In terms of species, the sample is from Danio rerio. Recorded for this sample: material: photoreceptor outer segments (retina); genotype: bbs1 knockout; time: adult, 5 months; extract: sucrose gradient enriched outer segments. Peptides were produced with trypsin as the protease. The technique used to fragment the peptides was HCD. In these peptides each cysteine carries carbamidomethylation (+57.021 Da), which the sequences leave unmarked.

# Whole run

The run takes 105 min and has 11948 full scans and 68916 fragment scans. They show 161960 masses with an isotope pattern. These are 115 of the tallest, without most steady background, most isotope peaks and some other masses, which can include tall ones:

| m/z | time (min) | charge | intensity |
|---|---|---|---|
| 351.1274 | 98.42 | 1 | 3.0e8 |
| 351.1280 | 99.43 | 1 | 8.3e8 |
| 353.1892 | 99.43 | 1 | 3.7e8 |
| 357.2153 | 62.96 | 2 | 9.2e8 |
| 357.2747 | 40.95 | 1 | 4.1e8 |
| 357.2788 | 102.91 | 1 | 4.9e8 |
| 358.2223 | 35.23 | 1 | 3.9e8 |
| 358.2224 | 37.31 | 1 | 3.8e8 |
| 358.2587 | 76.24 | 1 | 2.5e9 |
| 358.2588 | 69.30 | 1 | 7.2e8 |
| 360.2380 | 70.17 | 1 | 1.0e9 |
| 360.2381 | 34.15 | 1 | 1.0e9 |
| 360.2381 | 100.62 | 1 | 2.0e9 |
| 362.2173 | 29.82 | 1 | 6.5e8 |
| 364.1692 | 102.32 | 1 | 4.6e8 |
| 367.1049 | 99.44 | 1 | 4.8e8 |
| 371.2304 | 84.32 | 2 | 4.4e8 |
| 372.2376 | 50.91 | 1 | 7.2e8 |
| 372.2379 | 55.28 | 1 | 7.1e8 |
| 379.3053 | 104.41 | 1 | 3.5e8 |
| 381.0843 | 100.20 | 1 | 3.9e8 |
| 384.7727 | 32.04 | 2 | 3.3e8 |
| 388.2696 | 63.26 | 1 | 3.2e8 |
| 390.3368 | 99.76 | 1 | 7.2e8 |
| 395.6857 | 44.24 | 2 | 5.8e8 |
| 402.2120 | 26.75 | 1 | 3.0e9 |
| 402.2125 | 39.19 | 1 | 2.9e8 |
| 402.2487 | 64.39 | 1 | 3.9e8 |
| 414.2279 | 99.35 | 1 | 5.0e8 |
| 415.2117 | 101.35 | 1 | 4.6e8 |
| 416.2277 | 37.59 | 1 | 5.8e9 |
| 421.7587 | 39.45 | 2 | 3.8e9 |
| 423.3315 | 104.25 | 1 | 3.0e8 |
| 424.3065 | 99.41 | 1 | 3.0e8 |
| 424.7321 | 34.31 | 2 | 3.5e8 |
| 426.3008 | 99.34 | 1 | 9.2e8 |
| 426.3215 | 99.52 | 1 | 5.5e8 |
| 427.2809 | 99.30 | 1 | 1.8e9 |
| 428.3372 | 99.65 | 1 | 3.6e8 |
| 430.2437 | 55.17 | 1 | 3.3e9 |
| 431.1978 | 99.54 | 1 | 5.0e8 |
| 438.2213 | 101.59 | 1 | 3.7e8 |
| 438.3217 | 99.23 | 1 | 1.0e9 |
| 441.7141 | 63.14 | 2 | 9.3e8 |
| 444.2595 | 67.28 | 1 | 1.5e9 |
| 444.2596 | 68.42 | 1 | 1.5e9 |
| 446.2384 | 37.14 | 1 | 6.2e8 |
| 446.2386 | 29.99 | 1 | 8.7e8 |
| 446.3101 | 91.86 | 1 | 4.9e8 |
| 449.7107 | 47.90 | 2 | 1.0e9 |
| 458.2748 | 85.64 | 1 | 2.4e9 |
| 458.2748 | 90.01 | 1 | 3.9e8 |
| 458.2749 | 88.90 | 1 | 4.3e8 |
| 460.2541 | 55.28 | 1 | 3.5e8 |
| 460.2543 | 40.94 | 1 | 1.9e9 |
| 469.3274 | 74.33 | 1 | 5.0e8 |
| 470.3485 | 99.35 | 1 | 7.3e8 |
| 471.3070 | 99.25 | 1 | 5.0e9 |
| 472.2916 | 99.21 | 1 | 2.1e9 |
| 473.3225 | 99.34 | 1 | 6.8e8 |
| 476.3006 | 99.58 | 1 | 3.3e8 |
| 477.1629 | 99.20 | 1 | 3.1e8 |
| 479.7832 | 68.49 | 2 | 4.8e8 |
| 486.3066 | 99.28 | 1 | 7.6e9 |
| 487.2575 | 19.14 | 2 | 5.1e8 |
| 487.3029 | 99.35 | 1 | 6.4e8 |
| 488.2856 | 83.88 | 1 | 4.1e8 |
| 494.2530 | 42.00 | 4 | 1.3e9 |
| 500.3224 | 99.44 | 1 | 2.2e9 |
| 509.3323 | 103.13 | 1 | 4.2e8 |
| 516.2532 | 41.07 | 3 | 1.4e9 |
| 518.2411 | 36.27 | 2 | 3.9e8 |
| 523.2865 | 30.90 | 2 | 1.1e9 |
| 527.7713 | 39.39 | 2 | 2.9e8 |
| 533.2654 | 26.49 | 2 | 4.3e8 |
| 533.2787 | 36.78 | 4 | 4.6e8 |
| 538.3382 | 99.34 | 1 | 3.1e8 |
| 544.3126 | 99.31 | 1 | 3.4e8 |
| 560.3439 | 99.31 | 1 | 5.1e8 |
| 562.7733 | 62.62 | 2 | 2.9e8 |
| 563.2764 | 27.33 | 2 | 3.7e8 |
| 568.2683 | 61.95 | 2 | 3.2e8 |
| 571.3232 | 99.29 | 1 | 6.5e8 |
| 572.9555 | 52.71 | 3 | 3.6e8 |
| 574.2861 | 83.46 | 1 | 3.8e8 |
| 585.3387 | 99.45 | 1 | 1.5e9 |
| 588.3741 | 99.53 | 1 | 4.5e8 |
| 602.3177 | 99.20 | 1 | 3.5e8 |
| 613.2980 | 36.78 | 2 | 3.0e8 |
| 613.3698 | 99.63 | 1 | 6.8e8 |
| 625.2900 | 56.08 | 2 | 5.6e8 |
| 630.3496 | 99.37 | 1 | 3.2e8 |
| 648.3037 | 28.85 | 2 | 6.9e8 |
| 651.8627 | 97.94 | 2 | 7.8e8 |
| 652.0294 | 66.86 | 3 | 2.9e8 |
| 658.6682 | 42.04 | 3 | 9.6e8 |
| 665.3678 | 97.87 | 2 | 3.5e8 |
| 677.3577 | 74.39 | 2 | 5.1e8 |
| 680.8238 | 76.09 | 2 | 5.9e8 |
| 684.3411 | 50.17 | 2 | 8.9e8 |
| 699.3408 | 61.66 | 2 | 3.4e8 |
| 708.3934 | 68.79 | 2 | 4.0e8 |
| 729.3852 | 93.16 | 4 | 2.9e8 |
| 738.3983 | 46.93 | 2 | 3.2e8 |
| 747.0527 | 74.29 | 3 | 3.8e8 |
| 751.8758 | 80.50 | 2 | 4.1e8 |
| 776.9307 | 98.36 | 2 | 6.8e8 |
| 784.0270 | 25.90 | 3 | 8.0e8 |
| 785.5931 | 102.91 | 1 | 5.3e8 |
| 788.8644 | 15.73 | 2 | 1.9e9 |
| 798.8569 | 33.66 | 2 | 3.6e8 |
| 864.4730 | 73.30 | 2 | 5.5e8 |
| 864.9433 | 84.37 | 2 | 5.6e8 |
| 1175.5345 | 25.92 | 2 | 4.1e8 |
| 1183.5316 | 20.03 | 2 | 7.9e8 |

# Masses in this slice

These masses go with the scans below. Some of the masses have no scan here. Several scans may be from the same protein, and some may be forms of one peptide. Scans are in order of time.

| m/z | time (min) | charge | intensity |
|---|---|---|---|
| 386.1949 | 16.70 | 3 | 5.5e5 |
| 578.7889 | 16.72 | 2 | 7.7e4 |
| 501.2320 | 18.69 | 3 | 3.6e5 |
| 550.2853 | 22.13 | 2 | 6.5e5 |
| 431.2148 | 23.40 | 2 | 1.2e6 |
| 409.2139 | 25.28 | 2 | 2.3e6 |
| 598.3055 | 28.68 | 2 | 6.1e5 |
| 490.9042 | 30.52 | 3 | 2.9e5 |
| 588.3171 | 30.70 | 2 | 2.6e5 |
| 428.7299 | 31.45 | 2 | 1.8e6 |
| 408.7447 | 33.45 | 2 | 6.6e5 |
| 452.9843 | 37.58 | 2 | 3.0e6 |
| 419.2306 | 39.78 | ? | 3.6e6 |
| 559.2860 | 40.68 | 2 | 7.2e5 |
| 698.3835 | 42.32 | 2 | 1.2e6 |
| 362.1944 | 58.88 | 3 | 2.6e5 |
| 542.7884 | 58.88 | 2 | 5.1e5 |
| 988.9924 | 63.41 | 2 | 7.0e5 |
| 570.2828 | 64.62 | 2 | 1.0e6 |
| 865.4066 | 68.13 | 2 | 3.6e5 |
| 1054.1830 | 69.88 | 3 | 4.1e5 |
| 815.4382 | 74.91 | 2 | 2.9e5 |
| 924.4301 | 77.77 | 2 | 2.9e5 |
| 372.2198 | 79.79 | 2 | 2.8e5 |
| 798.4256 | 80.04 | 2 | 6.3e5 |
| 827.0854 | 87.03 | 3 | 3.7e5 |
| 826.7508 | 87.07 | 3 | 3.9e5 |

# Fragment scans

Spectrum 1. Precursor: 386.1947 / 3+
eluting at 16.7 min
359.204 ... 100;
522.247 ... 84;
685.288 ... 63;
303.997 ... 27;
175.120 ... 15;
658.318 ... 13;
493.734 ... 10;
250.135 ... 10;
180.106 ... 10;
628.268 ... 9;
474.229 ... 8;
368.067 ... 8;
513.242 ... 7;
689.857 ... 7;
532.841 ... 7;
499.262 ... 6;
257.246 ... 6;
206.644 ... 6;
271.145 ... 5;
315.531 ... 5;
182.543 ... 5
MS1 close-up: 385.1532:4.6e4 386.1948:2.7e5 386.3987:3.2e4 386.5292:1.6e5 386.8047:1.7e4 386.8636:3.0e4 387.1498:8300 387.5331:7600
Rank 1: LGGRDPSDPSR
Estimated probability: 0.99
Identified fragments:
359.204 → y3
522.247 → y10(2+)
175.120 → y1
658.318 → y6
493.734 → y9(2+)
250.135 → b5(2+)
180.106 → y3(2+)
474.229 → y4
513.242 → y10-18(2+)
499.262 → b5

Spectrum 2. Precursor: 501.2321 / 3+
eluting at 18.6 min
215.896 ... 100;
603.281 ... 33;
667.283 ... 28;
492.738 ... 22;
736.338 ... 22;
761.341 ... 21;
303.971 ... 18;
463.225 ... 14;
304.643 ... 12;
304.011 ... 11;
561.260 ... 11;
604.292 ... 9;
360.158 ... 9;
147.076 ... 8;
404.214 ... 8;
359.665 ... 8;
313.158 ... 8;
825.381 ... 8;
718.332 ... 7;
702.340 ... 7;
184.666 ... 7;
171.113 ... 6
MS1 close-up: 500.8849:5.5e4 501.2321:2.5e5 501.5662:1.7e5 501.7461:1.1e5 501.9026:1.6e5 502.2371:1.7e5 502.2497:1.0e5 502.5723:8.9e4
Rank 1: EHGLGNQVGM(+15.99)SSNR
Estimated probability: 0.90
Identified fragments:
603.281 → y6-64
667.283 → y6
736.338 → b7
463.225 → y4
304.643 → b6(2+)
360.158 → b7-17(2+)
359.665 → b7-18(2+)
718.332 → b7-18

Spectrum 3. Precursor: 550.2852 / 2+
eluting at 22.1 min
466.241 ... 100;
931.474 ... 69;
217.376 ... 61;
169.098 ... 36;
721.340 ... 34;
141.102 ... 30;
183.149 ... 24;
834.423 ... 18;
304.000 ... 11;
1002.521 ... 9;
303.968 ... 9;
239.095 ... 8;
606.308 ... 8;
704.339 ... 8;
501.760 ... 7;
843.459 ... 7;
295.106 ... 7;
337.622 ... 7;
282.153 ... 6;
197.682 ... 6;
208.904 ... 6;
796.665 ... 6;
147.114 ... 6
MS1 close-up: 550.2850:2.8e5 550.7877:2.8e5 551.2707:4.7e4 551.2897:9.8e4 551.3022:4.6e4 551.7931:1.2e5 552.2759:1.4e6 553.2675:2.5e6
Rank 1: PAPIDQETTK
Estimated probability: 0.99
Identified fragments:
466.241 → y8(2+)
931.474 → y8
169.098 → b2
721.340 → y6
141.102 → a2
834.423 → y7
1002.521 → y9
606.308 → y5
501.760 → y9(2+)
147.114 → y1

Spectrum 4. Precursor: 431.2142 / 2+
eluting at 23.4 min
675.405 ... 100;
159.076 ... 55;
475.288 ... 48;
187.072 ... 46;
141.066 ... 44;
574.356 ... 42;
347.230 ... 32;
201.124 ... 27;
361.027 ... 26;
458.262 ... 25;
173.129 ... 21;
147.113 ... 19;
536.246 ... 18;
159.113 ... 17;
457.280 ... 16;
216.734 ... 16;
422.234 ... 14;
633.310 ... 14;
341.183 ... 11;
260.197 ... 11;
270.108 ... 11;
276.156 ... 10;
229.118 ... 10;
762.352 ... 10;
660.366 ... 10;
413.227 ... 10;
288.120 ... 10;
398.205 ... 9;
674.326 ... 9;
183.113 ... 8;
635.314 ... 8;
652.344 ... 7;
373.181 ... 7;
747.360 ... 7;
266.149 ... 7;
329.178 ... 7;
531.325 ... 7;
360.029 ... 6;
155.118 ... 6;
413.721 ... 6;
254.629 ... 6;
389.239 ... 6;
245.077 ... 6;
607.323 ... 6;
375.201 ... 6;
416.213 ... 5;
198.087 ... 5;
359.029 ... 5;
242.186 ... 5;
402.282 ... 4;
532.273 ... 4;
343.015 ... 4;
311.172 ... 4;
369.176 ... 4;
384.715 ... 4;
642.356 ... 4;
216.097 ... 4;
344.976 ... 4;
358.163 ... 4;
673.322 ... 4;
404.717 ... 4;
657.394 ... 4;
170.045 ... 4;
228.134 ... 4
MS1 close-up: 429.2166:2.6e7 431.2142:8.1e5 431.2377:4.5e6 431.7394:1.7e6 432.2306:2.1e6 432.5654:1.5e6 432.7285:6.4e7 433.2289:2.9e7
Rank 1: VEEDELK
Estimated probability: 0.65
Other possibilities: VEDELKE [0.20]
Identified fragments (top candidate):
201.124 → a2
147.113 → y1
633.310 → y5
260.197 → y2
229.118 → b2
762.352 → y6
389.239 → y3
242.186 → y2-18
358.163 → b3

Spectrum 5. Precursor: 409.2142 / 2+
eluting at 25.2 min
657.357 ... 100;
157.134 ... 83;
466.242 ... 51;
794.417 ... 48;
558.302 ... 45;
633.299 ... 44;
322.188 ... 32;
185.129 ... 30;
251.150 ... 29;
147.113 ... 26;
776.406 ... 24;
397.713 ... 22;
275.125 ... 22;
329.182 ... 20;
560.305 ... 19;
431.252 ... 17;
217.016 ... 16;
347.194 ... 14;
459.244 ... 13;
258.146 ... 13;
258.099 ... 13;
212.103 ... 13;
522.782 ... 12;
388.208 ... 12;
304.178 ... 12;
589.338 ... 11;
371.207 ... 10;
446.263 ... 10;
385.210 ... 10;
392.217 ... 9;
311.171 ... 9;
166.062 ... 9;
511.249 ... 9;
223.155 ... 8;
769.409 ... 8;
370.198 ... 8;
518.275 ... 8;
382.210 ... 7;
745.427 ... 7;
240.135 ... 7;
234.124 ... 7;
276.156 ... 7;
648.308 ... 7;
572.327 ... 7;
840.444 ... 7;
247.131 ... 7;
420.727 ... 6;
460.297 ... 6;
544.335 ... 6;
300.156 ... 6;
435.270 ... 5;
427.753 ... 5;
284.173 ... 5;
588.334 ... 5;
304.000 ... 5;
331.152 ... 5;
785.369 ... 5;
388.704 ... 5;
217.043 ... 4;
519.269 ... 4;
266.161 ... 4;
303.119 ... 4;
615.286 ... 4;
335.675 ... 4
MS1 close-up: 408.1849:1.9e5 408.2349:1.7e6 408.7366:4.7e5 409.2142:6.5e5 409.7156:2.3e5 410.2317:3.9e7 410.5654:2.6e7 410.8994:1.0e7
Rank 1: AIDFSHK
Estimated probability: 0.99
Identified fragments:
157.134 → a2
633.299 → y5
185.129 → b2
147.113 → y1
371.207 → y3
518.275 → y4
300.156 → b3
284.173 → y2
266.161 → y2-18
615.286 → y5-18

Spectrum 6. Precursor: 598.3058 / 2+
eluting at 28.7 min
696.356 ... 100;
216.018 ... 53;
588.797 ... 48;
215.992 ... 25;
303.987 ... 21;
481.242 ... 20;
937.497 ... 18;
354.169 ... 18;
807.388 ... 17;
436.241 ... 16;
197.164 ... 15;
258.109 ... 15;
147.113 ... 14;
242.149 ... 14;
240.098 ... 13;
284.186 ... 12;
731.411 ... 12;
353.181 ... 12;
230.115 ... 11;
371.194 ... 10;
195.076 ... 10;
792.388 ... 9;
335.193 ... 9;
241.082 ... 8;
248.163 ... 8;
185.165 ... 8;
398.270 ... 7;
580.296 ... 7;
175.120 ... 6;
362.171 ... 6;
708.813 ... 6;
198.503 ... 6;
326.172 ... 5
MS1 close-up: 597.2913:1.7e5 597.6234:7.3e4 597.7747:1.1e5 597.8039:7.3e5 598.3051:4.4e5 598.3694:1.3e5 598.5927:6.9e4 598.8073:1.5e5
Rank 1: QELQPYTSTK with an M+1 precursor
Estimated probability: 0.99
Identified fragments:
696.356 → y6
588.797 → p-18(2+)
481.242 → b4-18
937.497 → y8
354.169 → b3-17
807.388 → y7-17
436.241 → y4
258.109 → b2
147.113 → y1
242.149 → internal LQ
240.098 → b2-18
353.181 → b3-18
230.115 → a2
371.194 → b3
335.193 → y3
241.082 → b2-17
248.163 → y2
362.171 → internal PYT

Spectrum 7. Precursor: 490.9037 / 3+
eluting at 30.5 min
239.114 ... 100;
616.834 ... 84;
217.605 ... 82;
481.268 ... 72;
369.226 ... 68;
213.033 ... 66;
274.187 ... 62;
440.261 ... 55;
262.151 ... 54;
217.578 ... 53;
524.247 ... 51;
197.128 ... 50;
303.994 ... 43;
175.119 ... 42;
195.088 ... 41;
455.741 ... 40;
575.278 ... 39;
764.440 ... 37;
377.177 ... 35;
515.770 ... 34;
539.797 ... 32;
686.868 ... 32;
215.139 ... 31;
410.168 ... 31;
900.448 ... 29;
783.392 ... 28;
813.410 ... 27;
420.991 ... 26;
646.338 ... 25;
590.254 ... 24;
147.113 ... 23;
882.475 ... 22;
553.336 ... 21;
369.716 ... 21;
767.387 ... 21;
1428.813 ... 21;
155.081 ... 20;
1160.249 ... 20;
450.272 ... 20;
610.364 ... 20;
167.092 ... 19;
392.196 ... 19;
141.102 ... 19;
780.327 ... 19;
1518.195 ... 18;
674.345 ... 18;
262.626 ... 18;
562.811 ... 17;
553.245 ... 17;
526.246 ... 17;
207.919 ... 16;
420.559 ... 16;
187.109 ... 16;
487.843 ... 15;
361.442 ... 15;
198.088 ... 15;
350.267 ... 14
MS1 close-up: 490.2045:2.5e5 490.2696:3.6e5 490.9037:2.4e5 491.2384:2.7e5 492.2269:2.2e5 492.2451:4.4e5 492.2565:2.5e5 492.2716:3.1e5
Rank 1: QAAYHPEVGEDVR
Estimated probability: 0.85
Identified fragments:
274.187 → y2
175.119 → y1
575.278 → y5
900.448 → y8
590.254 → b11-18(2+)
780.327 → b7-17
674.345 → y6
553.245 → b5-18
Further peaks fit a co-eluting peptide: QSGPGLAPPR, charge 2, m/z 490.27; its peaks: y3 369.226, y4 440.261, y6 610.364, y8 764.440

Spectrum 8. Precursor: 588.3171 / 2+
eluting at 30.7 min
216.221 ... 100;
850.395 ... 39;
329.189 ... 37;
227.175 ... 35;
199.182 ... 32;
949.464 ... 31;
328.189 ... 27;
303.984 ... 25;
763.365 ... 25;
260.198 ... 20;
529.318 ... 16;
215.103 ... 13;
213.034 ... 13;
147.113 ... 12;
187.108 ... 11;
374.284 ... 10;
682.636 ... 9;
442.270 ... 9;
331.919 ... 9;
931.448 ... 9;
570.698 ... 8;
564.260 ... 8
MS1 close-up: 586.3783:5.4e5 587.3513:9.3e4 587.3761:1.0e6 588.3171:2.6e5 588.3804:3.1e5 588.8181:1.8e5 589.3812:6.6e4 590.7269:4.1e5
Rank 1: LLVSGAASSQDK
Estimated probability: 0.90
Identified fragments:
850.395 → y9
227.175 → b2
199.182 → a2
949.464 → y10
763.365 → y8
147.113 → y1
931.448 → y10-18
564.260 → y5

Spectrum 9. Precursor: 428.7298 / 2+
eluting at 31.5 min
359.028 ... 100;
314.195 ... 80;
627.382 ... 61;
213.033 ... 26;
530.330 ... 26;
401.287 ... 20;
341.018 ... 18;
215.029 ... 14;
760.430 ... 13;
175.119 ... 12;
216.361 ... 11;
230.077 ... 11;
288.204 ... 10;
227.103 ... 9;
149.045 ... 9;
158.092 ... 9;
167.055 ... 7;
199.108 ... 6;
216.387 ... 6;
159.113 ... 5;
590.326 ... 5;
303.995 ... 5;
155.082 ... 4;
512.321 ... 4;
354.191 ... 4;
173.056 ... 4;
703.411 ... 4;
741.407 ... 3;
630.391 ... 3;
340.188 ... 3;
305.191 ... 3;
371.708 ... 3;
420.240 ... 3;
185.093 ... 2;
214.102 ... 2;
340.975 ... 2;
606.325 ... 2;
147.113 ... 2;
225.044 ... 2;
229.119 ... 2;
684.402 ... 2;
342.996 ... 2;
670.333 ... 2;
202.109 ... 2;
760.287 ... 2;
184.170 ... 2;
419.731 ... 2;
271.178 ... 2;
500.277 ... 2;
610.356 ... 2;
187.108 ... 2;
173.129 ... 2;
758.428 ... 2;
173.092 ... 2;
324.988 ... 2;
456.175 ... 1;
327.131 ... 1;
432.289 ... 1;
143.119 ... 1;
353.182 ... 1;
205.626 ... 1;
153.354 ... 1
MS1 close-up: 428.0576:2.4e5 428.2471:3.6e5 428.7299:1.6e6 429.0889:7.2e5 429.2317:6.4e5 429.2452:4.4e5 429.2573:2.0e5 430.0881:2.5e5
Rank 1: GGDPEIIR
Estimated probability: 0.99
Identified fragments:
314.195 → y5(2+)
627.382 → y5
530.330 → y4
401.287 → y3
175.119 → y1
230.077 → b3
288.204 → y2
227.103 → internal PE
158.092 → y1-17
199.108 → internal PE-28
512.321 → y4-18
173.056 → internal GD
340.188 → internal PEI
305.191 → y5-18(2+)
371.708 → y6(2+)
271.178 → y2-17
610.356 → y5-17
456.175 → b5
327.131 → b4

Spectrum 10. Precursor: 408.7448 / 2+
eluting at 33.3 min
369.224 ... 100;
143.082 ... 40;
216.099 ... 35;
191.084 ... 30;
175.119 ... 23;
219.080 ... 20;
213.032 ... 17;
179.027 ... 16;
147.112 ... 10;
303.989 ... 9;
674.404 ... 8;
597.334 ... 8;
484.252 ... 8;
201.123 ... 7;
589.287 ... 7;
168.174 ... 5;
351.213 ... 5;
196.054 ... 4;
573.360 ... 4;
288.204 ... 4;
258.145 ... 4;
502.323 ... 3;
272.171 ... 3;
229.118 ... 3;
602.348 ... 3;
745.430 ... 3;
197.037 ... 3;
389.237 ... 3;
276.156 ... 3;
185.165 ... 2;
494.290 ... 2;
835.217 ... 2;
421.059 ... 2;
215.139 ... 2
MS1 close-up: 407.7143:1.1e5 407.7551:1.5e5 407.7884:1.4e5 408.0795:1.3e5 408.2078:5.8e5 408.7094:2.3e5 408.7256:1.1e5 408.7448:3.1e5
Rank 1: AATALLEK
Estimated probability: 0.99
Identified fragments:
143.082 → b2
147.112 → y1
674.404 → y6
573.360 → y5
258.145 → y2-18
502.323 → y4
389.237 → y3
276.156 → y2

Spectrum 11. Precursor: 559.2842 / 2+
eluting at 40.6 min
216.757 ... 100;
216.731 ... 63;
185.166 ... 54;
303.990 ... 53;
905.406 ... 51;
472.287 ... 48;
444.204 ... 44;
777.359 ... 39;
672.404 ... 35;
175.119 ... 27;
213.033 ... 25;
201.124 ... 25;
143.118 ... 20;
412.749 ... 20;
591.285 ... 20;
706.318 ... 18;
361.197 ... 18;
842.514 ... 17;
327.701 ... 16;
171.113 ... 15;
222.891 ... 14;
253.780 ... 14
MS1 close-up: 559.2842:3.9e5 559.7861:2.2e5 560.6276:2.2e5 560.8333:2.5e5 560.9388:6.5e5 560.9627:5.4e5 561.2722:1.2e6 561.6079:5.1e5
Rank 1: LVQADTEWR
Estimated probability: 0.99
Identified fragments:
185.166 → a2
905.406 → y7
444.204 → y7-18(2+)
777.359 → y6
175.119 → y1
591.285 → y4
706.318 → y5
361.197 → y2

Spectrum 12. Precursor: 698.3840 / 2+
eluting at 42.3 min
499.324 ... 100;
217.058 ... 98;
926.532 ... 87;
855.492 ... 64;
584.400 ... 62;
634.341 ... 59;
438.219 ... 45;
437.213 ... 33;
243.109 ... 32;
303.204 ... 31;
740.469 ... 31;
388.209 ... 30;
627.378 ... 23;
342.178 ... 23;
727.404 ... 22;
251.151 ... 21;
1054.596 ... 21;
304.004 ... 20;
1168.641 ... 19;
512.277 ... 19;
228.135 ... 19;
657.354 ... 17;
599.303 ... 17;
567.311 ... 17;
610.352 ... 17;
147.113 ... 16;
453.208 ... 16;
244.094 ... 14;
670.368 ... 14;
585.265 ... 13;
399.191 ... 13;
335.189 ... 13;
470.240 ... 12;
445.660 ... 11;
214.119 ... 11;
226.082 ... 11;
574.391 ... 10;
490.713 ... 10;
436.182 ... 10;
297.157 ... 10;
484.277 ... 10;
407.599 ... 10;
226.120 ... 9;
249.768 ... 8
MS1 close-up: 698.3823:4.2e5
Rank 1: AGVNQADIQPVGVK
Estimated probability: 0.99
Identified fragments:
499.324 → y5
926.532 → y9
855.492 → y8
243.109 → internal NQ
303.204 → y3
740.469 → y7
627.378 → y6
342.178 → b4
1054.596 → y10
1168.641 → y11
228.135 → b3
610.352 → y6-17
147.113 → y1
453.208 → b5-17
470.240 → b5
214.119 → internal VN
226.120 → internal QP

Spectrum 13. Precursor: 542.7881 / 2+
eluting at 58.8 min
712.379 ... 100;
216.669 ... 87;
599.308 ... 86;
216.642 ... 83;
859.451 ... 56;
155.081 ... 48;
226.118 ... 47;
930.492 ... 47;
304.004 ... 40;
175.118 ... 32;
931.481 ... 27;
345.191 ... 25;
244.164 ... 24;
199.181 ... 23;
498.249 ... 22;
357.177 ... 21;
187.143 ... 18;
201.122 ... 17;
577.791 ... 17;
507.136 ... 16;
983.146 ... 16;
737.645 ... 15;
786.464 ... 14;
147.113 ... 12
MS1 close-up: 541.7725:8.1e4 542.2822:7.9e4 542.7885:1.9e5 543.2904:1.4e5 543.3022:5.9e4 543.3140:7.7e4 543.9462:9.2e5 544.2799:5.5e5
Rank 1: GPAFITWHR
Estimated probability: 0.99
Identified fragments:
712.379 → y5
599.308 → y4
859.451 → y6
155.081 → b2
226.118 → b3
930.492 → y7
175.118 → y1
498.249 → y3

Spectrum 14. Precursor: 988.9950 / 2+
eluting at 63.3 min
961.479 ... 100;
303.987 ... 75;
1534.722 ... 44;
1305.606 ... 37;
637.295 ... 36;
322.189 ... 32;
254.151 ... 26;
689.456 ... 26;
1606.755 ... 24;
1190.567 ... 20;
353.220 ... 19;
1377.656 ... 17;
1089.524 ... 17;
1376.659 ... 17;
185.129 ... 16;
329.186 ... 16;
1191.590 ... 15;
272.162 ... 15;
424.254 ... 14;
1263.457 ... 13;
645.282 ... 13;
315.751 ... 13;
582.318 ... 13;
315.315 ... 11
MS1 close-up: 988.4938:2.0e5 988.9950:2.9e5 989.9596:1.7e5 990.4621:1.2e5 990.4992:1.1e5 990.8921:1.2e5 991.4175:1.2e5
Rank 1: no reliable match

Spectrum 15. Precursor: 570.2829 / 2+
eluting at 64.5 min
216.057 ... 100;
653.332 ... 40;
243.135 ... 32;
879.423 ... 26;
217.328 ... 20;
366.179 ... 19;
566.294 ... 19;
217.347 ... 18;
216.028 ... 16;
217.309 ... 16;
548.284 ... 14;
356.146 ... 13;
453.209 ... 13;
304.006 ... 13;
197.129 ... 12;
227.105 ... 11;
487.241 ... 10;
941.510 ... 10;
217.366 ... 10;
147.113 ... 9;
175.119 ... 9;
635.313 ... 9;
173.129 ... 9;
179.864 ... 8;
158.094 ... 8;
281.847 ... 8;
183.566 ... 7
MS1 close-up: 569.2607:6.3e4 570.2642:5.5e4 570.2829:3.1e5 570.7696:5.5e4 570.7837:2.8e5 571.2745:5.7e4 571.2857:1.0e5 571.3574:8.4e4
Rank 1: DIHSLSPEEL
Estimated probability: 0.99
Identified fragments:
653.332 → b6
243.135 → y2-18
879.423 → b8
366.179 → b3
566.294 → b5
548.284 → b5-18
356.146 → internal PEE
453.209 → b4
487.241 → y4
635.313 → b6-18

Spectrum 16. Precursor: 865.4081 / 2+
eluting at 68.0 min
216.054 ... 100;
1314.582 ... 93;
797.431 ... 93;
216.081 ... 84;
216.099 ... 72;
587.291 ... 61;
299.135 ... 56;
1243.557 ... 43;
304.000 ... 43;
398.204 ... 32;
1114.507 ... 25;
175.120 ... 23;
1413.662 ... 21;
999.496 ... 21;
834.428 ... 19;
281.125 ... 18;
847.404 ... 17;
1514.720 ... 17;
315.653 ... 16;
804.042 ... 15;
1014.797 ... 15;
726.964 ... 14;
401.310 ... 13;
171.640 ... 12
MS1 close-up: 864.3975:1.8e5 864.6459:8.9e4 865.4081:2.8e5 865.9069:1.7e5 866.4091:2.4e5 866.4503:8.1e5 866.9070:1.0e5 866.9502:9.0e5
Rank 1: NTTVAEDSDPLPWER
Estimated probability: 0.99
Identified fragments:
1314.582 → y11
797.431 → y6
216.099 → b2
587.291 → y4
299.135 → b3-18
1243.557 → y10
398.204 → b4-18
1114.507 → y9
175.120 → y1
1413.662 → y12
999.496 → y8
1514.720 → y13

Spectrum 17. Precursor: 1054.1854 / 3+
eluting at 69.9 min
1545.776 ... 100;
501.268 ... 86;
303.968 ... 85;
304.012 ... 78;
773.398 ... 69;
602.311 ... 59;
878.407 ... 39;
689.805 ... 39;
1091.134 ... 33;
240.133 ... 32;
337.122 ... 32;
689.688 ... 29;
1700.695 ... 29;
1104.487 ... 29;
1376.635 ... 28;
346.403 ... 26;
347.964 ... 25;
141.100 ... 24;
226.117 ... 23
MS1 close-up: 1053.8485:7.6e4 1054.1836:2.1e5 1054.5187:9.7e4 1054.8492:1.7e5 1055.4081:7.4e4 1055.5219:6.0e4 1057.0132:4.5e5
Rank 1: FVQM(+15.99)LNEPEAEAPAAPQTNYIQVTPQEK with an M+1 precursor
Estimated probability: 0.60
Identified fragments:
1545.776 → y13
501.268 → y4
773.398 → y13(2+)
602.311 → y5
878.407 → b7
240.133 → internal APA
1104.487 → b9
226.117 → internal PQ

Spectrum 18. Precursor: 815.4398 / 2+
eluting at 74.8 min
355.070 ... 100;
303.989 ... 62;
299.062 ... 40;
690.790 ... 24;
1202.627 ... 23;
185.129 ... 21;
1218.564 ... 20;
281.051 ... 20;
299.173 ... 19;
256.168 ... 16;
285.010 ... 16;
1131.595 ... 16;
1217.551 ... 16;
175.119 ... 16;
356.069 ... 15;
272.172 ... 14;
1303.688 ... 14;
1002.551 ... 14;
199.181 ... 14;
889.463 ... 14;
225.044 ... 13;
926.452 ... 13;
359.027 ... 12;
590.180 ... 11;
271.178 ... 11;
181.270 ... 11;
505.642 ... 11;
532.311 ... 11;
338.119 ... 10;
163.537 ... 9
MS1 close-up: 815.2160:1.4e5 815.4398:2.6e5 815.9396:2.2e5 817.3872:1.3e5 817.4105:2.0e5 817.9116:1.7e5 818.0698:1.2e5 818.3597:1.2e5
Rank 1: LAAATAELEEVGSQIK
Estimated probability: 0.99
Identified fragments:
1202.627 → y11
185.129 → b2
256.168 → b3
1131.595 → y10
1303.688 → y12
1002.551 → y9
889.463 → y8
532.311 → y5

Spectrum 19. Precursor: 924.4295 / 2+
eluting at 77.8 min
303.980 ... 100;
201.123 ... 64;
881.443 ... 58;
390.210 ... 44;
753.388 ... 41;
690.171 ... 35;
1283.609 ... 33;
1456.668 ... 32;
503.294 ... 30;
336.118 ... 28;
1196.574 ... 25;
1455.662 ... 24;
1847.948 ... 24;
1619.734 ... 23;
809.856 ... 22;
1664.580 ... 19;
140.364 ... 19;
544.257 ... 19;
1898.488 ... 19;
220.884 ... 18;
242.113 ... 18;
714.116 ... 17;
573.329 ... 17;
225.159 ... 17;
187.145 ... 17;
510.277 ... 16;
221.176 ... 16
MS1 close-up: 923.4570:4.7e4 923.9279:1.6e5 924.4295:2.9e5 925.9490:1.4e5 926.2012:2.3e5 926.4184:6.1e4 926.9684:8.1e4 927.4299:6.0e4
Rank 1: DIYGDSSDLQSYLTNR with an M+1 precursor
Estimated probability: 0.99
Identified fragments:
201.123 → a2
881.443 → y7
390.210 → y3
753.388 → y6
1283.609 → y11
1456.668 → y13+i
503.294 → y4
336.118 → internal YGD
1196.574 → y10
1455.662 → y13
809.856 → y14(2+)

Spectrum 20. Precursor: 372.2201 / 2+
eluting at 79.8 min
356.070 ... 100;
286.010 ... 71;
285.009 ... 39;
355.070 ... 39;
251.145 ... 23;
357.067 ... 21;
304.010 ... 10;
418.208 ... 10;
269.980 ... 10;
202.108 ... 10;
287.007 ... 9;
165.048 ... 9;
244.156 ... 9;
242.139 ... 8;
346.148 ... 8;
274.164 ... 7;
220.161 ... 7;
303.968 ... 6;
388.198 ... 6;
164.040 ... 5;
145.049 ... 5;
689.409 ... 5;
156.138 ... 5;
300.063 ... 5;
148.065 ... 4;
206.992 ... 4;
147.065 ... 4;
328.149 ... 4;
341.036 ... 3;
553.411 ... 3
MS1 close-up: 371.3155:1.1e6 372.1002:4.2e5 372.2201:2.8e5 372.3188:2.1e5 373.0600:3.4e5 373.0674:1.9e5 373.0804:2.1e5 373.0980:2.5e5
Rank 1: no peptide assigned

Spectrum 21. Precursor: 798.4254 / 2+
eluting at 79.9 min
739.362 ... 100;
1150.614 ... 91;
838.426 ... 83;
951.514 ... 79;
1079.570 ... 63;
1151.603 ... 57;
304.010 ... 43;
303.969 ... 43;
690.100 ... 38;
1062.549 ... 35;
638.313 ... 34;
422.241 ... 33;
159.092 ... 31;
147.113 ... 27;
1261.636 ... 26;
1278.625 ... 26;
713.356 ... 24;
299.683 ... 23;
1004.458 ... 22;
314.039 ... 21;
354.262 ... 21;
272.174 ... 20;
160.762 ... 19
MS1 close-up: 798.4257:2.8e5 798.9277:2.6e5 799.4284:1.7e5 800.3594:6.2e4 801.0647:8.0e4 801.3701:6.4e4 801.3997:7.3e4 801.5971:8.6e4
Rank 1: FGIQAQLVTTDFQK
Estimated probability: 0.99
Identified fragments:
739.362 → y6
1150.614 → y10
838.426 → y7
951.514 → y8
1079.570 → y9
1062.549 → y9-17
638.313 → y5
422.241 → y3
147.113 → y1
1261.636 → y11-17

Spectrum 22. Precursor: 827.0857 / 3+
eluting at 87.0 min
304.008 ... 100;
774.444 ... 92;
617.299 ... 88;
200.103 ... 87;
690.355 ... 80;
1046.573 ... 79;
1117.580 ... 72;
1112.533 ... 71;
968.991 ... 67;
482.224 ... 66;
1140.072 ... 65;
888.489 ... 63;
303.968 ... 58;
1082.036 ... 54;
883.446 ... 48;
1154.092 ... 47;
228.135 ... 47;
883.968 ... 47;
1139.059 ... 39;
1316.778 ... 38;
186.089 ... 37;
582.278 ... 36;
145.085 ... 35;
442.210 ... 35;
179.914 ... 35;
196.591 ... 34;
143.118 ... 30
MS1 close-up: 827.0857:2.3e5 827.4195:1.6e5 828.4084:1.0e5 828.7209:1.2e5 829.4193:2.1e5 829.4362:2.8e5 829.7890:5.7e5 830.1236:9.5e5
Rank 1: AQPPPAAAGAESGGAQASANPLEFLR with an M+1 precursor
Estimated probability: 0.60
Identified fragments:
774.444 → y6
200.103 → b2
1046.573 → y9
1117.580 → y10
1140.072 → y24(2+)
888.489 → y7
186.089 → internal GGA

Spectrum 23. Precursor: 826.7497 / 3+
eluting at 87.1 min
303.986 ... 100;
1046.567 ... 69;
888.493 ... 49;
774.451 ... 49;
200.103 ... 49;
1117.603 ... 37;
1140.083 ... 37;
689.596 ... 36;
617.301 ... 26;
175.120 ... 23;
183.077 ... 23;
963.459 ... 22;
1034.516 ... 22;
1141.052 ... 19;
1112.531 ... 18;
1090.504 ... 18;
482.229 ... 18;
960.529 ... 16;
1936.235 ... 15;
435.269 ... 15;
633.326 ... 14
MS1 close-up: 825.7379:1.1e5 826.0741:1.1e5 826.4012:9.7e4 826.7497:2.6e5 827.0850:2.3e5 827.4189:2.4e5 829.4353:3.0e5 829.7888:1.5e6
Rank 1: AQPPPAAAGAESGGAQASANPLEFLR
Estimated probability: 0.90
Identified fragments:
1046.567 → y9
888.493 → y7
774.451 → y6
200.103 → b2
1117.603 → y10
1140.083 → y24(2+)
175.120 → y1
183.077 → b2-17
1034.516 → y22-17(2+)
435.269 → y3
633.326 → b7

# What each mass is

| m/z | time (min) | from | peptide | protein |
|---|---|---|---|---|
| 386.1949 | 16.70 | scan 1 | LGGRDPSDPSR | dct |
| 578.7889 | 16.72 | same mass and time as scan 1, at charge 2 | LGGRDPSDPSR | dct |
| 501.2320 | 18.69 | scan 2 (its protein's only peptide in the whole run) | EHGLGNQVGM(+15.99)SSNR | tmem205 (rests on one peptide) |
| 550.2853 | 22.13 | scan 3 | PAPIDQETTK | sars1 |
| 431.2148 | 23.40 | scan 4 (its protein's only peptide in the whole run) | VEEDELK (uncertain) | nobox, if the peptide is right (rests on one peptide) |
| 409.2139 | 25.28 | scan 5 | AIDFSHK | dct |
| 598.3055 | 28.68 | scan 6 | QELQPYTSTK with an M+1 precursor | si:ch211-31o18.2 |
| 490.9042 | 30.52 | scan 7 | QAAYHPEVGEDVR | tln2b |
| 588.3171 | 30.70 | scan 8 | LLVSGAASSQDK | tln2b |
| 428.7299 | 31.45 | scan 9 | GGDPEIIR | sars1 |
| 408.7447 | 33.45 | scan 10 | AATALLEK | si:ch211-31o18.2 |
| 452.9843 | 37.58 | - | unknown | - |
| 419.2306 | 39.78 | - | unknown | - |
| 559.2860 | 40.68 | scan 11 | LVQADTEWR | sars1 |
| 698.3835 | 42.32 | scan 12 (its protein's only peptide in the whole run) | AGVNQADIQPVGVK | smim20 (rests on one peptide) |
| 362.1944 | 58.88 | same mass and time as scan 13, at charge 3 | GPAFITWHR | dct |
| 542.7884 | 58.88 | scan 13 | GPAFITWHR | dct |
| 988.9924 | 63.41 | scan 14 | unknown | - |
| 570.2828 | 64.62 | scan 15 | DIHSLSPEEL | dct |
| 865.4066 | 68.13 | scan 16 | NTTVAEDSDPLPWER | G-protein coupled receptor 151 (A0A8M2B2M4) |
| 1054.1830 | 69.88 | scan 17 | FVQM(+15.99)LNEPEAEAPAAPQTNYIQVTPQEK with an M+1 precursor (uncertain) | rad23ab, if the peptide is right |
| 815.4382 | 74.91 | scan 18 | LAAATAELEEVGSQIK | tln2b |
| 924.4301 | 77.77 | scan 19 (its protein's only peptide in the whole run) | DIYGDSSDLQSYLTNR with an M+1 precursor | grin2aa (rests on one peptide) |
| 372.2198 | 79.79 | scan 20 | unknown | - |
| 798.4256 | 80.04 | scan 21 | FGIQAQLVTTDFQK | psmb3 |
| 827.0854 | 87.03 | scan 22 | AQPPPAAAGAESGGAQASANPLEFLR with an M+1 precursor (uncertain) | rad23ab, if the peptide is right |
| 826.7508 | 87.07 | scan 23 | AQPPPAAAGAESGGAQASANPLEFLR | rad23ab |

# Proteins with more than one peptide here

- Scans 1, 5, 13 and 15: 4 peptides of L-dopachrome tautomerase (dct, A1L1Y0). These scans cover residues 125-134, 202-217 and 258-268 of its 513 residues.
- Scans 3, 9 and 11: 3 peptides of Serine--tRNA ligase, cytoplasmic (sars1, Q6DRC0). These scans cover residues 13-20, 36-44 and 473-482 of its 515 residues.
- Scans 6 and 10: 2 peptides of Novel protein (si:ch211-31o18.2, Q1LYQ0). These scans cover residues 165-174 and 231-238 of its 271 residues.
- Scans 7, 8 and 18: 3 peptides of Talin-2 isoform X1 (tln2b, A0AC58IZ10). These scans cover residues 1939-1954, 2069-2080 and 2258-2270 of its 2578 residues.